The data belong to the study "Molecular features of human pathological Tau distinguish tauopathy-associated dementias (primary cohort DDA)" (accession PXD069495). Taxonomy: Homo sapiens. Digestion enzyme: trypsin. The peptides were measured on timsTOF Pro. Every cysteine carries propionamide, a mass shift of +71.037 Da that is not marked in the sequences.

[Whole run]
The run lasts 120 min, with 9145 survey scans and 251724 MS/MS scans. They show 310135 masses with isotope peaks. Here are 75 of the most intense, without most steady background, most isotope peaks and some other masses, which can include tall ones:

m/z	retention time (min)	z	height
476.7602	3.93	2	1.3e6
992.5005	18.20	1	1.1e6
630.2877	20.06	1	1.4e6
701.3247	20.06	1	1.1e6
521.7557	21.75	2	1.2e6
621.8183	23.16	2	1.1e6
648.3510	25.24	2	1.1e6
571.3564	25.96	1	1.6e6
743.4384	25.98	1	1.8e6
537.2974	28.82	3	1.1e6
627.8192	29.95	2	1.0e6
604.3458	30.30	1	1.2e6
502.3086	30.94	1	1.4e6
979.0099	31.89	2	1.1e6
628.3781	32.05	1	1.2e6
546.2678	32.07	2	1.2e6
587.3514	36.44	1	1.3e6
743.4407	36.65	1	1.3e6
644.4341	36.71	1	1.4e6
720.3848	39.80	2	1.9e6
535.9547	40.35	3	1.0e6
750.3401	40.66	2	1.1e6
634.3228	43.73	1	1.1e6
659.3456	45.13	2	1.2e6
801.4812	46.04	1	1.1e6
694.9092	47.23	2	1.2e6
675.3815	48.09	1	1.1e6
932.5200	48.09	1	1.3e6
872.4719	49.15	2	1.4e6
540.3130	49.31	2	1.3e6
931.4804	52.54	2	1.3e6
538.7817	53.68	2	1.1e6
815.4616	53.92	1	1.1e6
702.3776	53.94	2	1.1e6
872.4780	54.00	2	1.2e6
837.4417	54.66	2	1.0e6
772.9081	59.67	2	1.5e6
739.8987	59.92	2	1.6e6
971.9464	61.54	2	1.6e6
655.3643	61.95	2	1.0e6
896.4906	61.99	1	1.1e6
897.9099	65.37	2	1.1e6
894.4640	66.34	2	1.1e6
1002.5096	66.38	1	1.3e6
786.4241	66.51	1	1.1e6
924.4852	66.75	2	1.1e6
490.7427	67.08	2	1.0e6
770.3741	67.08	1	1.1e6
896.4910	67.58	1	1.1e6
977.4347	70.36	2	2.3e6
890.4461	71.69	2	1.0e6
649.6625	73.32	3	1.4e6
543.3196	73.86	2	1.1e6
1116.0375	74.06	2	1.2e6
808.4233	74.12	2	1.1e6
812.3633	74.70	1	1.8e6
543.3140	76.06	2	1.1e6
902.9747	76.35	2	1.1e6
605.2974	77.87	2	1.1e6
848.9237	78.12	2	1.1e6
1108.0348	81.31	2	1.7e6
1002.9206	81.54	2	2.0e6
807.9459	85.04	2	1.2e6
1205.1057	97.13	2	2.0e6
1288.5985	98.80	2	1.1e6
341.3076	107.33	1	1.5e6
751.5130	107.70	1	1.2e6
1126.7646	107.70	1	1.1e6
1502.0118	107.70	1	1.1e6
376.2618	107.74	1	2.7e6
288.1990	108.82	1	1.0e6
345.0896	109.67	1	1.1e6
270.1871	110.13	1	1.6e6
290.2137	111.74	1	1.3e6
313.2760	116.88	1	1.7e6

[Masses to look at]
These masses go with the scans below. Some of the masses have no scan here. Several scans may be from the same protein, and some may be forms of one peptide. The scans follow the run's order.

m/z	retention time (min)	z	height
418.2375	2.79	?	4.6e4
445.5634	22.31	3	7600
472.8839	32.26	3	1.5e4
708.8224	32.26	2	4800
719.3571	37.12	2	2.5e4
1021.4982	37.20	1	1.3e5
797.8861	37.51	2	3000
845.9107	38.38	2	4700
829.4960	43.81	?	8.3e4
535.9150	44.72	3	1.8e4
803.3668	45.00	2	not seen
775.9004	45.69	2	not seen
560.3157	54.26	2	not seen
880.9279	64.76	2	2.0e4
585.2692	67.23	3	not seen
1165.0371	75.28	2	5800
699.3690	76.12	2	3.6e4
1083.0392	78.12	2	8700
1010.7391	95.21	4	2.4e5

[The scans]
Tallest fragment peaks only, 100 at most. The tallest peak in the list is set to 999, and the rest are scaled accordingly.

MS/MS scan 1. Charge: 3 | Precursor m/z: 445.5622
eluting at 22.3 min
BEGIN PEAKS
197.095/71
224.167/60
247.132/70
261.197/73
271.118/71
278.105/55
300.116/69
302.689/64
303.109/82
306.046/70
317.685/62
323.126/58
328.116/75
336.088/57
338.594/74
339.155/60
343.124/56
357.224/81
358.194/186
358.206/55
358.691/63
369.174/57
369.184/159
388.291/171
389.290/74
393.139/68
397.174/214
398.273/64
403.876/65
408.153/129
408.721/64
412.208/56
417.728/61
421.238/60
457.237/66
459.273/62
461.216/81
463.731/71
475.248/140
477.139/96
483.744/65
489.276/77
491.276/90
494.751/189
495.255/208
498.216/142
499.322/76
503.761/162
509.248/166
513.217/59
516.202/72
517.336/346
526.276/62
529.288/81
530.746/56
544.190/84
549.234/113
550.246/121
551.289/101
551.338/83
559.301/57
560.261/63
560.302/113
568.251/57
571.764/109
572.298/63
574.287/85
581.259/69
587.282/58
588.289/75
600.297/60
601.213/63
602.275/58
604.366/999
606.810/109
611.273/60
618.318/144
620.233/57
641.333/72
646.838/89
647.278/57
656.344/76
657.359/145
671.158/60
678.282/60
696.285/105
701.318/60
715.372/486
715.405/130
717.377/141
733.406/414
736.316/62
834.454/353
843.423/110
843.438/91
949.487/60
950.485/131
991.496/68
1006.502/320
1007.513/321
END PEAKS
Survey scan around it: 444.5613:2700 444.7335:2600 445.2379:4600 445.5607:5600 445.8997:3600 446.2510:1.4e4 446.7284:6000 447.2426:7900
Peptide call: SQIGN[Deamidated]TESELKK - very strong
Ions assigned: 302.689 is y5^2+; 358.206 is y6-18^2+; 358.691 is y6-17^2+; 369.174 is b4-17; 388.291 is y3; 408.721 is y7-18^2+; 417.728 is y7^2+; 475.248 is y8^2+; 494.751 is y9-18^2+; 495.255 is y9-18^2+ M+1; 499.322 is y4-18; 503.761 is y9^2+; 517.336 is y4; 551.289 is y10-18^2+; 560.302 is y10^2+; 574.287 is a6; 602.275 is b6; 604.366 is y5; 715.405 is y6-18; 733.406 is y6; 834.454 is y7; 949.487 is y8; 1006.502 is y9; 1007.513 is y9 M+1

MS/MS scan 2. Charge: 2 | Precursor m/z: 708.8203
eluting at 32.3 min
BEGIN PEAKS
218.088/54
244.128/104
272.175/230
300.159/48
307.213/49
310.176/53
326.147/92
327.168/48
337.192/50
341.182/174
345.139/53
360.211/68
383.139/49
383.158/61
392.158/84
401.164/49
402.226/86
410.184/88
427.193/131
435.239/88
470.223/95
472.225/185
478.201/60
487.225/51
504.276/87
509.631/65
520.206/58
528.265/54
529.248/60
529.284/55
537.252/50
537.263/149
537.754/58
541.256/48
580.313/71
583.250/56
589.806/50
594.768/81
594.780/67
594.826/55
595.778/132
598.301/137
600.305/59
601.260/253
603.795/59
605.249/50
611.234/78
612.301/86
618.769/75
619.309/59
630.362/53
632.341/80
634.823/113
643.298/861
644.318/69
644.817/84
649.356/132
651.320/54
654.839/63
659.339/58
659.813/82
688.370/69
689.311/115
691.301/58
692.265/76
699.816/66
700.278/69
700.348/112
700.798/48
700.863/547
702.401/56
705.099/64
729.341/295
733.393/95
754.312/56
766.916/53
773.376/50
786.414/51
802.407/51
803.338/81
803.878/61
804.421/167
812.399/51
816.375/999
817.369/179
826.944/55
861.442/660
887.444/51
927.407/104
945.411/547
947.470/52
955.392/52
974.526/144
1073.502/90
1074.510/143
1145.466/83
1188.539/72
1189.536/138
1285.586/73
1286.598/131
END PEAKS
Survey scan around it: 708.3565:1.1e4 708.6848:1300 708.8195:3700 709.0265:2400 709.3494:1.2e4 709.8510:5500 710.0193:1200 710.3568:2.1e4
Peptide call: MPDKESMYYPR - very strong
Ions assigned: 272.175 is y2; 341.182 is int. PDK; 401.164 is b7-18^2+; 435.239 is y3; 470.223 is int. PDKE; 472.225 is b4; 537.263 is y8^2+; 583.250 is b5-18; 594.768 is y9^2+; 598.301 is y4; 601.260 is b5; 643.298 is y10^2+; 699.816 is parent-18^2+; 729.341 is y5; 816.375 is y6; 927.407 is y7-18; 945.411 is y7; 1073.502 is y8; 1145.466 is b9; 1188.539 is y9; 1285.586 is y10

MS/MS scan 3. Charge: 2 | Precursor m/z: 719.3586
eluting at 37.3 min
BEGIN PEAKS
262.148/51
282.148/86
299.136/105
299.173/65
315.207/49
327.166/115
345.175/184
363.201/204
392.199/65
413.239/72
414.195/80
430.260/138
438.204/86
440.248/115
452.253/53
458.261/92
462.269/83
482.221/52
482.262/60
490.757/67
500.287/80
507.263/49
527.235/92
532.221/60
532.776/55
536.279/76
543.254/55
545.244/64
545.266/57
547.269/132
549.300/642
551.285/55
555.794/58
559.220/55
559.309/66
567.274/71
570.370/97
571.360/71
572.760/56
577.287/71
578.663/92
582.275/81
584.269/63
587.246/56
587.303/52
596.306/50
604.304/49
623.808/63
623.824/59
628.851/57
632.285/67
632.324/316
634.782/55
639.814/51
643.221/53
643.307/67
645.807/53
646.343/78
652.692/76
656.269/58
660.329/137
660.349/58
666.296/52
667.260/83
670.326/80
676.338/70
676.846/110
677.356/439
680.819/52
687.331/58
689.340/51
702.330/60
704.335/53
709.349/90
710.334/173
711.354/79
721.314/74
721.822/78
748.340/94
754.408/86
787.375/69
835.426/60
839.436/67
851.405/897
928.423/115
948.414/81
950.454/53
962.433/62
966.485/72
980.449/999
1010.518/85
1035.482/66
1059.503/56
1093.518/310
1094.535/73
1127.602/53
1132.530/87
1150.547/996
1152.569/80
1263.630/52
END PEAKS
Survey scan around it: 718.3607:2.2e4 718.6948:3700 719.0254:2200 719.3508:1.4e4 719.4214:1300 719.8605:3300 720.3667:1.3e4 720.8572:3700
Peptide call: SSIGLECQSVTSR - very strong
Ions assigned: 262.148 is y2; 327.166 is b4-18; 345.175 is b4; 363.201 is y3; 413.239 is int. IGLE; 440.248 is b5-18; 458.261 is b5; 462.269 is y4; 482.221 is y8-17^2+; 547.269 is y9^2+; 549.300 is y5; 559.309 is a6; 567.274 is y10-17^2+; 587.303 is b6; 623.808 is y11-17^2+; 632.324 is y11^2+; 660.329 is y6-17; 677.356 is y6; 851.405 is y7; 962.433 is y8-18; 980.449 is y8; 1093.518 is y9; 1132.530 is y10-18; 1150.547 is y10; 1263.630 is y11

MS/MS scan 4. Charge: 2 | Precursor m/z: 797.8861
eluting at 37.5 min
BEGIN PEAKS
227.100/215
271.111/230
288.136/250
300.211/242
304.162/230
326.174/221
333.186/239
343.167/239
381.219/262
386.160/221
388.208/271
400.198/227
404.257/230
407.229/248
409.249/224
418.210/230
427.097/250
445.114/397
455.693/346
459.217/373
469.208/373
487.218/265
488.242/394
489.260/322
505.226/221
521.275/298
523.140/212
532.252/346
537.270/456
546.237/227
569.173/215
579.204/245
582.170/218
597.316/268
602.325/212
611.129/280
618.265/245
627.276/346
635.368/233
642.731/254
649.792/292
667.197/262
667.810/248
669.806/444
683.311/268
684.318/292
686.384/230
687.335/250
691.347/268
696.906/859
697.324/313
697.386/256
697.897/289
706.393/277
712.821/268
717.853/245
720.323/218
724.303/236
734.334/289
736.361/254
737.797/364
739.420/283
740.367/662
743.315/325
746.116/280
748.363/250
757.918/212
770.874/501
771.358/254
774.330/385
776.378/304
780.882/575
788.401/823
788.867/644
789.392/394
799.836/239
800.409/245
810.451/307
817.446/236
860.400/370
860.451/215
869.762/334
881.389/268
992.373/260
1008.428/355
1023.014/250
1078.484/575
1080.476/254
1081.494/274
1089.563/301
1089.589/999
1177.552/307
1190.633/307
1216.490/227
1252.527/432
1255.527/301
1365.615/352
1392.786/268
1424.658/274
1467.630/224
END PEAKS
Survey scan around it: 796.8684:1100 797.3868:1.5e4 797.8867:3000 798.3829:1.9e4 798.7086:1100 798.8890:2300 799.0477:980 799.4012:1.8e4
Peptide call: KTLCSMEEAINER - moderate
Ions assigned: 304.162 is y2; 400.198 is y3-18; 418.210 is y3; 487.218 is y8-18^2+; 602.325 is y5; 618.265 is y10-17^2+; 683.311 is y11^2+; 788.867 is parent-18^2+; 860.400 is y7; 1078.484 is y9; 1177.552 is b10; 1252.527 is y10; 1365.615 is y11

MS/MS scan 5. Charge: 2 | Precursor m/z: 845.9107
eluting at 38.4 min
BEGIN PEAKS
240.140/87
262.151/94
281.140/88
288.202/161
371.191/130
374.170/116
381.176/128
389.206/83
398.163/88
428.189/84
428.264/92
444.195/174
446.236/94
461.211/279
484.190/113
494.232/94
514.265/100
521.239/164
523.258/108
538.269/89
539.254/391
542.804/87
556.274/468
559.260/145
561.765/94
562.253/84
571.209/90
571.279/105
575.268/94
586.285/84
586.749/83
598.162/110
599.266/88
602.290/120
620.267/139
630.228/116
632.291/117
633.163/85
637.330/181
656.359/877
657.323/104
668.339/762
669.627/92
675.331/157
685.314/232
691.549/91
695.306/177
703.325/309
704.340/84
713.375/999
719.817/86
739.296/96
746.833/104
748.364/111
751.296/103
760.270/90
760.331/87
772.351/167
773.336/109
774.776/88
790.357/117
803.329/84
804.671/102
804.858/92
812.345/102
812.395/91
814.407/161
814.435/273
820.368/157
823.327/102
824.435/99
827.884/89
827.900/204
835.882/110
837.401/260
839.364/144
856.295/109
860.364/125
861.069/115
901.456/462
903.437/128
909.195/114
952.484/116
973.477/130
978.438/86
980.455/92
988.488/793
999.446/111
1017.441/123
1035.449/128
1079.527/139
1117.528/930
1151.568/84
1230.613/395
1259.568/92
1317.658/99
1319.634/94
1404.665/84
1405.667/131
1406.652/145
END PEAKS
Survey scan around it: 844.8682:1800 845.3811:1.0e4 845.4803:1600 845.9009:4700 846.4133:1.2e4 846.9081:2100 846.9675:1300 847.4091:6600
Peptide call: ASQSSLESSTGPPCIR - very strong
Ions assigned: 288.202 is y2; 374.170 is b4; 556.274 is b6-18; 559.260 is y10^2+; 656.359 is y5; 675.331 is a7; 685.314 is b7-18; 703.325 is b7; 713.375 is y6; 772.351 is b8-18; 773.336 is b8-17; 790.357 is b8; 814.435 is y7; 837.401 is parent-17^2+; 860.364 is b9-17; 901.456 is y8; 978.438 is b10; 988.488 is y9; 1017.441 is b11-18; 1035.449 is b11; 1117.528 is y10; 1230.613 is y11; 1317.658 is y12; 1404.665 is y13; 1405.667 is y13 M+1

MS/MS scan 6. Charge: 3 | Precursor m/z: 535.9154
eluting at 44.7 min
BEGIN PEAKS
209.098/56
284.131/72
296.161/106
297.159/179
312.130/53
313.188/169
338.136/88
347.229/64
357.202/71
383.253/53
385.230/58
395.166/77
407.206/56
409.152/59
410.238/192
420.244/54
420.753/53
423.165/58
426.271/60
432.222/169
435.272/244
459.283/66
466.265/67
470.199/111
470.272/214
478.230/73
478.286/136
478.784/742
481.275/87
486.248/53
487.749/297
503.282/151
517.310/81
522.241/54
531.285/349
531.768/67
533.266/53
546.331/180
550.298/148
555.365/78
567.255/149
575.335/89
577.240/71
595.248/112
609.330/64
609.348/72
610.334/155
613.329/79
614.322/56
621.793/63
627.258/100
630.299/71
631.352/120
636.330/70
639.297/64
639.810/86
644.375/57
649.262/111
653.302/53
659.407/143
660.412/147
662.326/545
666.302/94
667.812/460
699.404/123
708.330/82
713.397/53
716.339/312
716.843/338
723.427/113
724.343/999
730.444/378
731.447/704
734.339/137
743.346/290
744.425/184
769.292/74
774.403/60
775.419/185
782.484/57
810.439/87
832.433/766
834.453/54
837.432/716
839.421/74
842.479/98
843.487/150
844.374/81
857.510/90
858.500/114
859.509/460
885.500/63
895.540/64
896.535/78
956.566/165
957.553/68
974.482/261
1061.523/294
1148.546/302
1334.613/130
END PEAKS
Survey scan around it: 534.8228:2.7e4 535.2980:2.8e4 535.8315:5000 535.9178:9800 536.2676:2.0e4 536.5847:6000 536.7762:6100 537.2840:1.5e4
Peptide call: CPGESSHICDFIR - very strong
Ions assigned: 312.130 is int. SSH; 435.272 is y3; 487.749 is y7^2+; 533.266 is y4-17; 550.298 is y4; 595.248 is int. PGESSH; 630.299 is y10-18^2+; 639.297 is y10^2+; 667.812 is y11^2+; 716.339 is y12^2+; 716.843 is y12^2+ M+1; 724.343 is y5; 769.292 is b7; 837.432 is y6; 974.482 is y7; 1061.523 is y8; 1148.546 is y9; 1334.613 is y11
Likely co-fragmented peptide: IPQAIAQLSK, 2+, precursor 534.83. Ions: 347.229 is y3; 410.238 is b4; 659.407 is y6; 730.444 is y7; 858.500 is y8

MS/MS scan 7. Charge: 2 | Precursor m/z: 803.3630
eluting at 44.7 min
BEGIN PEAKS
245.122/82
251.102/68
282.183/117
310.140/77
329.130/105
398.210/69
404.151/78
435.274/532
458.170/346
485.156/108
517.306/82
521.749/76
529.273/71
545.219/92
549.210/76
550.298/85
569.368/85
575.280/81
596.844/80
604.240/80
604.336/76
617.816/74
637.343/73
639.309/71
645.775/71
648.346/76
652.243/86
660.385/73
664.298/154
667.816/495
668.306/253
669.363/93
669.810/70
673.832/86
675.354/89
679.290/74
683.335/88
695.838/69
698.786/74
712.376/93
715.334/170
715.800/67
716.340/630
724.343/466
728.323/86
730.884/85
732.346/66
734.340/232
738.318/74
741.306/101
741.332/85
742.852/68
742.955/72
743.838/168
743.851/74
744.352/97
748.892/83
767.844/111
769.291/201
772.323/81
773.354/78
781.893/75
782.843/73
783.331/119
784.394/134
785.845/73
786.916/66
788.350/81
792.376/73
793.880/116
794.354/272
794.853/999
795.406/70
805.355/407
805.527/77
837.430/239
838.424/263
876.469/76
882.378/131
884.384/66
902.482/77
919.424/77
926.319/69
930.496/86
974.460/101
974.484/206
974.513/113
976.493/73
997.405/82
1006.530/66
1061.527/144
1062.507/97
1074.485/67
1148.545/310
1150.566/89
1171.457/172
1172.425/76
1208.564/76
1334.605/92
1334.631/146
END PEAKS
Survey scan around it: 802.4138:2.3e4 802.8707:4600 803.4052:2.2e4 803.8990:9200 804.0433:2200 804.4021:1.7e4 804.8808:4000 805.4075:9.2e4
Same neutral mass as scan 6, at another charge and at about the same time. Recurring here: that scan's y6, y7, y8, y9, y10^2+, y11, y11^2+ and y12^2+.
Peptide call: CPGESSHICDFIR - very strong
Ions assigned: 329.130 is b3; 435.274 is y3; 458.170 is b4; 550.298 is y4; 639.309 is y10^2+; 667.816 is y11^2+; 716.340 is y12^2+; 724.343 is y5; 769.291 is b7; 794.354 is parent-18^2+; 794.853 is parent-17^2+; 837.430 is y6; 882.378 is b8; 974.484 is y7; 1061.527 is y8; 1148.545 is y9; 1171.457 is b10; 1334.605 is y11

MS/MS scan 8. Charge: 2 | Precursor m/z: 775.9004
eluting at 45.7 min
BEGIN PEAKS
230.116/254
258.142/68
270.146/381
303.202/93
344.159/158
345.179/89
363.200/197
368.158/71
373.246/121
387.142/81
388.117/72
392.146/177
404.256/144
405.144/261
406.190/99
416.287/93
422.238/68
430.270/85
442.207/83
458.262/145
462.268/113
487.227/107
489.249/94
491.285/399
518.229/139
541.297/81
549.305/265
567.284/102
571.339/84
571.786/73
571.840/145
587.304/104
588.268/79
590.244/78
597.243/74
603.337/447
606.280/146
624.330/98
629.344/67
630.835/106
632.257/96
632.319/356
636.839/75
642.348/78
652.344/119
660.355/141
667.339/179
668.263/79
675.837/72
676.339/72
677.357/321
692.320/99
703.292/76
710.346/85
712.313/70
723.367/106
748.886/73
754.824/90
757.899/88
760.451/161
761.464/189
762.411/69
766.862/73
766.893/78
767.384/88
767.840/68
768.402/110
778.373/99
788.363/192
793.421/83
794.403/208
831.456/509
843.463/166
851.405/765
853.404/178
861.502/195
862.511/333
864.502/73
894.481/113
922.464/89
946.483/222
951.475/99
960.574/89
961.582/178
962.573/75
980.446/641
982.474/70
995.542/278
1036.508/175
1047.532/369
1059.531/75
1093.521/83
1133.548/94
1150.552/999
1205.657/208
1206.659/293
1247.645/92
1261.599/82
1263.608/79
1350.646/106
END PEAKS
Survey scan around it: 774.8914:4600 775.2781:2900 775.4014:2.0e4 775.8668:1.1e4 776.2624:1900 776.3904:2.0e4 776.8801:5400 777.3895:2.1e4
Against scan 3, this peptide measures about 113.08 Da heavier. Shared peaks include that scan's y4, y5, y6, y7, y8, y9, y10 and y11^2+. Shifted by that mass: that scan's b4 to 458.262 (b5 here), b5 to 571.339 (b6 here).
Peptide call: ISSIGLECQSVTSR - very strong
Ions assigned: 270.146 is b3-18; 345.179 is int. SSIG; 363.200 is y3; 458.262 is b5; 462.268 is y4; 549.305 is y5; 571.339 is b6; 632.319 is y11^2+; 675.837 is y12^2+; 676.339 is y12^2+ M+1; 677.357 is y6; 710.346 is y13-18^2+; 766.893 is parent-18^2+; 767.384 is parent-17^2+; 851.405 is y7; 980.446 is y8; 1093.521 is y9; 1133.548 is y10-17; 1150.552 is y10; 1350.646 is y12

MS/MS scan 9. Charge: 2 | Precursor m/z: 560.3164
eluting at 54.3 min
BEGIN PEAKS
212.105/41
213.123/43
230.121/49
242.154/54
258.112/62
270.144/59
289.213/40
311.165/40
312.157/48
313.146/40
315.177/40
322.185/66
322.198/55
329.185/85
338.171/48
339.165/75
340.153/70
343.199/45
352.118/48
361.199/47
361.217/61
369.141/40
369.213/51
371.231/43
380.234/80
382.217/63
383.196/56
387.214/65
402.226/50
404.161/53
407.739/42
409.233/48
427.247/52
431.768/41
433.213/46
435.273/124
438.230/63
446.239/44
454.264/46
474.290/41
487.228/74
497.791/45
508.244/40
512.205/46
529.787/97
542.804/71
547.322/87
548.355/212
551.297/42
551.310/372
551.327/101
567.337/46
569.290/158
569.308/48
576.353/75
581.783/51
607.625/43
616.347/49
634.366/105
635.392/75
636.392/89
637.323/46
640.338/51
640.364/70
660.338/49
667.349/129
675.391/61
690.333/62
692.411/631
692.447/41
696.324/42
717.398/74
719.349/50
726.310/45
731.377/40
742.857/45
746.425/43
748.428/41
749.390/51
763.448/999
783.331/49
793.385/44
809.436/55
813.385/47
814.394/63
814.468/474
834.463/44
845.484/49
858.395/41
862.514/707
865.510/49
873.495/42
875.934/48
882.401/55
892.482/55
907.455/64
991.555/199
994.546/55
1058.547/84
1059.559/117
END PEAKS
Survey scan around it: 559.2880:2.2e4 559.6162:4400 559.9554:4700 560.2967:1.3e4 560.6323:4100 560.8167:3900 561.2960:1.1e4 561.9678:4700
Peptide call: QEVAGSLIFR - very strong
Ions assigned: 258.112 is b2; 322.185 is y2; 329.185 is a3; 339.165 is b3-18; 340.153 is b3-17; 371.231 is int. GSLI; 431.768 is y8^2+; 435.273 is y3; 548.355 is y4; 551.310 is parent-18^2+; 635.392 is y5; 667.349 is b7-18; 675.391 is y6-17; 692.411 is y6; 746.425 is y7-17; 763.448 is y7; 845.484 is y8-17; 862.514 is y8; 991.555 is y9

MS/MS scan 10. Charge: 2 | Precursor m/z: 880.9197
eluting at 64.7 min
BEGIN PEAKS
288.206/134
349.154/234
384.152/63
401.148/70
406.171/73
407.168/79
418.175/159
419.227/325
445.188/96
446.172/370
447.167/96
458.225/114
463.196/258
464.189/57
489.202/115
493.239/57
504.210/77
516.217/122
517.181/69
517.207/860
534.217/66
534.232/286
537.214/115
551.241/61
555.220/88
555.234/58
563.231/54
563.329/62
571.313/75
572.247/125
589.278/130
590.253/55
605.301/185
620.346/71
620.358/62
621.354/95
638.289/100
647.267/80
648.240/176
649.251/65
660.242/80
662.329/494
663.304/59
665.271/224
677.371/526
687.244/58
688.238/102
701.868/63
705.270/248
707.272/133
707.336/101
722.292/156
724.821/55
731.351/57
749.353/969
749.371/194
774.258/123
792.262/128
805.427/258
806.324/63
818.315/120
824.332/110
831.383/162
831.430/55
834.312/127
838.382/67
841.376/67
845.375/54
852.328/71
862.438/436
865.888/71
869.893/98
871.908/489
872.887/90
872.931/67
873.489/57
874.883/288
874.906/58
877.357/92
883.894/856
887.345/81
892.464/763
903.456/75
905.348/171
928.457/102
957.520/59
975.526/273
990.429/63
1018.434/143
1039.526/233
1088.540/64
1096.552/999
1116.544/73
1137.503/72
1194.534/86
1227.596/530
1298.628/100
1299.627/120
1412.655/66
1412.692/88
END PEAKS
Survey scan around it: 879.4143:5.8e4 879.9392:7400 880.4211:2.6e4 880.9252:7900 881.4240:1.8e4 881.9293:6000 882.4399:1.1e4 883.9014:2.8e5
Peptide call: QGYNAMGFSQGGQFLR - very strong
Ions assigned: 288.206 is y2; 349.154 is b3; 406.171 is int. GYNA; 445.188 is b4-18; 446.172 is b4-17; 463.196 is b4; 516.217 is b5-18; 517.207 is b5-17; 534.232 is b5; 563.329 is y4; 605.301 is y11-18^2+; 620.346 is y5; 647.267 is b6-18; 648.240 is b6-17; 665.271 is b6; 677.371 is y6; 705.270 is b7-17; 722.292 is b7; 805.427 is y7; 852.328 is b8-17; 871.908 is parent-18^2+; 892.464 is y8; 1039.526 is y9; 1096.552 is y10; 1227.596 is y11; 1298.628 is y12; 1299.627 is y12 M+1; 1412.692 is y13

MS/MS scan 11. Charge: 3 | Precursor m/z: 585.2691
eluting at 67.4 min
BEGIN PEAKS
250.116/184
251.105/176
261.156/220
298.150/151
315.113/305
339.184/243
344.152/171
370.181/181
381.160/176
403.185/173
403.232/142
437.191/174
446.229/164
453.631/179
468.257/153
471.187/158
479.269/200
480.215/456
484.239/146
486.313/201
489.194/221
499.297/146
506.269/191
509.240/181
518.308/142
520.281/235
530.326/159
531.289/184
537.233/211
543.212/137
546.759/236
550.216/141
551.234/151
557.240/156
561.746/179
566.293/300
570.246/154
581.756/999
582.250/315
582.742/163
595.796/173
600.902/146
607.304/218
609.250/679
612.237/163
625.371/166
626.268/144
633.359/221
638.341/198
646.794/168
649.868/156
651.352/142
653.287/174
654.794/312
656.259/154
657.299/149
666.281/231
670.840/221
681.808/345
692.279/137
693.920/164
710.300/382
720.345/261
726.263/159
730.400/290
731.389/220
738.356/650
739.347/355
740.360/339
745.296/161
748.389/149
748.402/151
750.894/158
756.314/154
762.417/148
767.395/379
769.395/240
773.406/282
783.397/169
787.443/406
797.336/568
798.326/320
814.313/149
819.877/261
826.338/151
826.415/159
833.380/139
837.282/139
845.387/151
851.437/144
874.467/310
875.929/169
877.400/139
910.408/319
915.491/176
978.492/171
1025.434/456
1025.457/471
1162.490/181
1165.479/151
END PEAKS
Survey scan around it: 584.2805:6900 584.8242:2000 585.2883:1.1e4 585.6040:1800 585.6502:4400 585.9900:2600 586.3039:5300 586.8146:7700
Peptide call: DYLSLHDISTEMCR - very strong
Ions assigned: 251.105 is a2; 480.215 is y3; 581.756 is y9^2+; 609.250 is y4; 681.808 is y11^2+; 692.279 is y5-18; 710.300 is y5; 738.356 is y12^2+; 797.336 is y6; 819.877 is y13^2+; 877.400 is parent^2+; 910.408 is y7; 1025.434 is y8; 1162.490 is y9

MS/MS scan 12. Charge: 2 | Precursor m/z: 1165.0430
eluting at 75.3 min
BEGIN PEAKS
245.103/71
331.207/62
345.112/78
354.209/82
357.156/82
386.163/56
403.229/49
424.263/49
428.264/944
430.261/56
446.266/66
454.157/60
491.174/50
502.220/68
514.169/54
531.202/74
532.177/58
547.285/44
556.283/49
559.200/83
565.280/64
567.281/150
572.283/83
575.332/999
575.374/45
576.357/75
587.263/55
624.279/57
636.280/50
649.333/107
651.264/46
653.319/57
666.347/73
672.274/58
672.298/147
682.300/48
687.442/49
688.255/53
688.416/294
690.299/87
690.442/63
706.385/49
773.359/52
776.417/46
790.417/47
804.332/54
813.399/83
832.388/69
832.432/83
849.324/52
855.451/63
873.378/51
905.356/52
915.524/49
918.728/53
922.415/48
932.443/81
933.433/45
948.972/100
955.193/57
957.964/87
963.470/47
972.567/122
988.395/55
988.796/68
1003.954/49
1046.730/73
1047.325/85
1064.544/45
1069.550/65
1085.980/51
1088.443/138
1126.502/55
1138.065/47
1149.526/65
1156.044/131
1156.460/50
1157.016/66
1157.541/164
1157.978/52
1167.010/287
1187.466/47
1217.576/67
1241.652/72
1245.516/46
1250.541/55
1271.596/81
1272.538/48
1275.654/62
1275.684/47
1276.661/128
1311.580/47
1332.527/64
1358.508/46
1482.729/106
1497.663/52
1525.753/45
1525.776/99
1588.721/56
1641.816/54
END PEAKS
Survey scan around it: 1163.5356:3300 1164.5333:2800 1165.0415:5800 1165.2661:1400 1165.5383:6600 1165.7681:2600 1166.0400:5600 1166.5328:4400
Peptide call: ESTDGSINSYSSEGNLIFPGVR - strong
Ions assigned: 331.207 is y3; 428.264 is y4; 559.200 is b6-18; 575.332 is y5; 672.274 is b7-18; 688.416 is y6; 690.299 is b7; 804.332 is b8; 915.524 is y8; 948.972 is y18^2+; 972.567 is y9; 1156.044 is parent-18^2+; 1275.684 is y12; 1525.776 is y14

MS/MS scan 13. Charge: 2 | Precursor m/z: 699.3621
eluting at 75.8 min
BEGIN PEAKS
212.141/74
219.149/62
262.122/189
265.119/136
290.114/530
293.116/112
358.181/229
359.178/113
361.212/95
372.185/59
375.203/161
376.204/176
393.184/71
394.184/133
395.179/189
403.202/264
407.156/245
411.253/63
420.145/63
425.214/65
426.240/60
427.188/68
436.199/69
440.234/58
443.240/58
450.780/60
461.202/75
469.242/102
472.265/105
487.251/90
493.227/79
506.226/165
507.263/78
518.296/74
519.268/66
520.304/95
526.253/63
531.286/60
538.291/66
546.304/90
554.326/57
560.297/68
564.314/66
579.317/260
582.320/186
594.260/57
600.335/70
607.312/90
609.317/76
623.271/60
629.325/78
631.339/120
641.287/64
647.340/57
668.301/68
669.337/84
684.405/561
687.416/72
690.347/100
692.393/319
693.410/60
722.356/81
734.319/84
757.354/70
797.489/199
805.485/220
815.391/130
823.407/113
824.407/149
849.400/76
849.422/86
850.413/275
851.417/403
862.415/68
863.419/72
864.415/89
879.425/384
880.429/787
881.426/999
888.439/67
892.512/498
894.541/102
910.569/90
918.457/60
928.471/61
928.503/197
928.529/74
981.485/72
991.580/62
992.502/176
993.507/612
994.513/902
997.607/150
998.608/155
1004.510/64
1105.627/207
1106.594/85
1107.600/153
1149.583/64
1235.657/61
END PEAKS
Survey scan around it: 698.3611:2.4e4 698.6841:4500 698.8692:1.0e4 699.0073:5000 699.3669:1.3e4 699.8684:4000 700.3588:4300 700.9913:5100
Peptide call: YENVSILFADVK - strong
Ions assigned: 265.119 is a2; 293.116 is b2; 361.212 is y3; 407.156 is b3; 506.226 is b4; 579.317 is y5; 609.317 is y11-17^2+; 692.393 is y6; 805.485 is y7; 892.512 is y8; 991.580 is y9; 1105.627 is y10

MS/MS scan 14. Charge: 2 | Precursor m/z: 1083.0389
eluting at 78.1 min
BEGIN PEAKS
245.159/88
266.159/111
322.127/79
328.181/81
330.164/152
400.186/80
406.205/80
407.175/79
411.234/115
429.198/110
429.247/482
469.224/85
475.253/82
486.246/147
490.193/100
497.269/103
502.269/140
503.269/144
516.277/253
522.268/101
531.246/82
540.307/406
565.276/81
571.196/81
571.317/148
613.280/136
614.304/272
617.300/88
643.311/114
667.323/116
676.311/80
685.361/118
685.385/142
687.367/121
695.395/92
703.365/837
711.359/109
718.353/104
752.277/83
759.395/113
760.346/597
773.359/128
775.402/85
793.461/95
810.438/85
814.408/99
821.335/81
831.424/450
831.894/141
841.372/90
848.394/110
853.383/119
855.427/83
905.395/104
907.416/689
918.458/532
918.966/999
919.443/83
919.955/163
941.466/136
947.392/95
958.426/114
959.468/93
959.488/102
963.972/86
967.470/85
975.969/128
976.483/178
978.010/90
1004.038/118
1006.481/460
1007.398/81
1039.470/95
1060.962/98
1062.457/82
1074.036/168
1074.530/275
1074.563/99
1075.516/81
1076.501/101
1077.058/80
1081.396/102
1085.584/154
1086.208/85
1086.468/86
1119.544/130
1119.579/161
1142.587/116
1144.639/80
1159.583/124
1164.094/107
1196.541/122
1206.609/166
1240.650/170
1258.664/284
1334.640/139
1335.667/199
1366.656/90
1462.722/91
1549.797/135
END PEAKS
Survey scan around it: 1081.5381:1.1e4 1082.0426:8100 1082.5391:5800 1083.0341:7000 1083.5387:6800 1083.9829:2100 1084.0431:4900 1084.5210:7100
Peptide call: TLDPLYQQSLVFDESPQGK - very strong
Ions assigned: 330.164 is b3; 411.234 is y4-18; 429.247 is y4; 475.253 is int. LVFD; 502.269 is int. PLYQ; 516.277 is y5; 540.307 is b5; 685.361 is b6-18; 703.365 is b6; 760.346 is y7; 814.408 is b7-17; 831.424 is b7; 907.416 is y8; 918.458 is y16^2+; 918.966 is y16^2+ M+1; 941.466 is b8-18; 959.488 is b8; 967.470 is y17-17^2+; 975.969 is y17^2+; 1006.481 is y9; 1074.036 is parent-18^2+; 1074.530 is parent-17^2+; 1119.579 is y10; 1142.587 is b10-17; 1159.583 is b10; 1206.609 is y11; 1240.650 is b11-18; 1258.664 is b11; 1334.640 is y12; 1462.722 is y13

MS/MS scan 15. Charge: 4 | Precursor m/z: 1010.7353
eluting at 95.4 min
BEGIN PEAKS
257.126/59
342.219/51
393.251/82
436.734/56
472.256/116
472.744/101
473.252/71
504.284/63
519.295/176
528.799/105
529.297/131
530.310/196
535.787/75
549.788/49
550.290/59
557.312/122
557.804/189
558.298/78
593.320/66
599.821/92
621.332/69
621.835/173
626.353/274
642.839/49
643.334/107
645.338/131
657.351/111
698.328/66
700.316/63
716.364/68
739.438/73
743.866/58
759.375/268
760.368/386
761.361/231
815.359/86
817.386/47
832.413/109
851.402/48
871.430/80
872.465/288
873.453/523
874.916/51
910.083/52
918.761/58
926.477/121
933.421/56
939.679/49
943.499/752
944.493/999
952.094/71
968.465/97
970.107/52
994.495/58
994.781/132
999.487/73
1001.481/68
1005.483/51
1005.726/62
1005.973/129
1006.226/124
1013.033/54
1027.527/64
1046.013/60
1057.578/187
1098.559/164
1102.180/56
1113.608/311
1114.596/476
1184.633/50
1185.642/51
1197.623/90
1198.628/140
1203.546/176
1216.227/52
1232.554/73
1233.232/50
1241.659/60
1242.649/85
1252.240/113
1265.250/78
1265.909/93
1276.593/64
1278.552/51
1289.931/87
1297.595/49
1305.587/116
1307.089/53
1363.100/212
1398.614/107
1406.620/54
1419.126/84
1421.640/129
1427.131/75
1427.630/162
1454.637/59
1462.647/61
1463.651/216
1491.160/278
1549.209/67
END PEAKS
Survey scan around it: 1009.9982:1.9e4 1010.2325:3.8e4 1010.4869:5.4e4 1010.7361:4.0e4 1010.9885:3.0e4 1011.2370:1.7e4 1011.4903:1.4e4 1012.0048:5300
Peptide call: QQEILTKSGAWFFGSGPQQTSQDGTLSDTATGAGSEVPR - weak
Ions assigned: 257.126 is b2; 472.744 is y10^2+; 621.835 is b11^2+; 760.368 is b13-17^2+; 817.386 is y17^2+; 832.413 is b15-17^2+; 873.453 is y9; 926.477 is y10-18; 944.493 is y10; 1006.226 is parent-18^4+; 1027.527 is y11-18; 1046.013 is b19^2+; 1242.649 is b11

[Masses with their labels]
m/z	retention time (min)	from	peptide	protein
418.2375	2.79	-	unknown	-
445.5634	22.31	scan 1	SQIGN[Deamidated]TESELKK	GDAP1
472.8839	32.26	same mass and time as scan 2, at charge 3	MPDKESMYYPR	GDAP1
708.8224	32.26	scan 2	MPDKESMYYPR	GDAP1
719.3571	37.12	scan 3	SSIGLECQSVTSR	RETN
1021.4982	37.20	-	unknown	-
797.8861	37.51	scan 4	KTLCSMEEAINER (uncertain)	RETN, if the peptide is right
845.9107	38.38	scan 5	ASQSSLESSTGPPCIR	RIMS1
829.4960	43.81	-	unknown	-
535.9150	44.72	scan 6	CPGESSHICDFIR	PPT1
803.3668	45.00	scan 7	CPGESSHICDFIR	PPT1
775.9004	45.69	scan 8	ISSIGLECQSVTSR	RETN
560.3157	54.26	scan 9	QEVAGSLIFR	RETN
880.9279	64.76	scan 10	QGYNAMGFSQGGQFLR	PPT1
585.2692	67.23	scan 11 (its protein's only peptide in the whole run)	DYLSLHDISTEMCR	RFFL (rests on one peptide)
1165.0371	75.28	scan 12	ESTDGSINSYSSEGNLIFPGVR	RIMS1
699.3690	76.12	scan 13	YENVSILFADVK	ADCY8
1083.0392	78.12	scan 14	TLDPLYQQSLVFDESPQGK	RIMS1
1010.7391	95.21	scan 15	QQEILTKSGAWFFGSGPQQTSQDGTLSDTATGAGSEVPR (uncertain)	RIMS1, if the peptide is right

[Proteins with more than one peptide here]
- Scans 1 and 2: 2 peptides of Ganglioside-induced differentiation-associated protein 1 (GDAP1, Q8TB36). These scans cover residues 110-120 and 162-173 of its 358 residues.
- Scans 3, 8 and 9: 3 peptides of Resistin (RETN, Q9HD89). These scans cover residues 33-42 and 44-57 of its 108 residues. Scan 4 may belong here too.
- Scans 5, 12 and 14: 3 peptides of Regulating synaptic membrane exocytosis protein 1 (RIMS1, Q86UR5). These scans cover residues 1488-1509, 1599-1617 and 1676-1691 of its 1692 residues. Scan 15 may belong here too.
- Scans 6, 7 and 10: 2 peptides of Palmitoyl-protein thioesterase 1 (PPT1, P50897). These scans cover residues 107-122 and 152-164 of its 306 residues.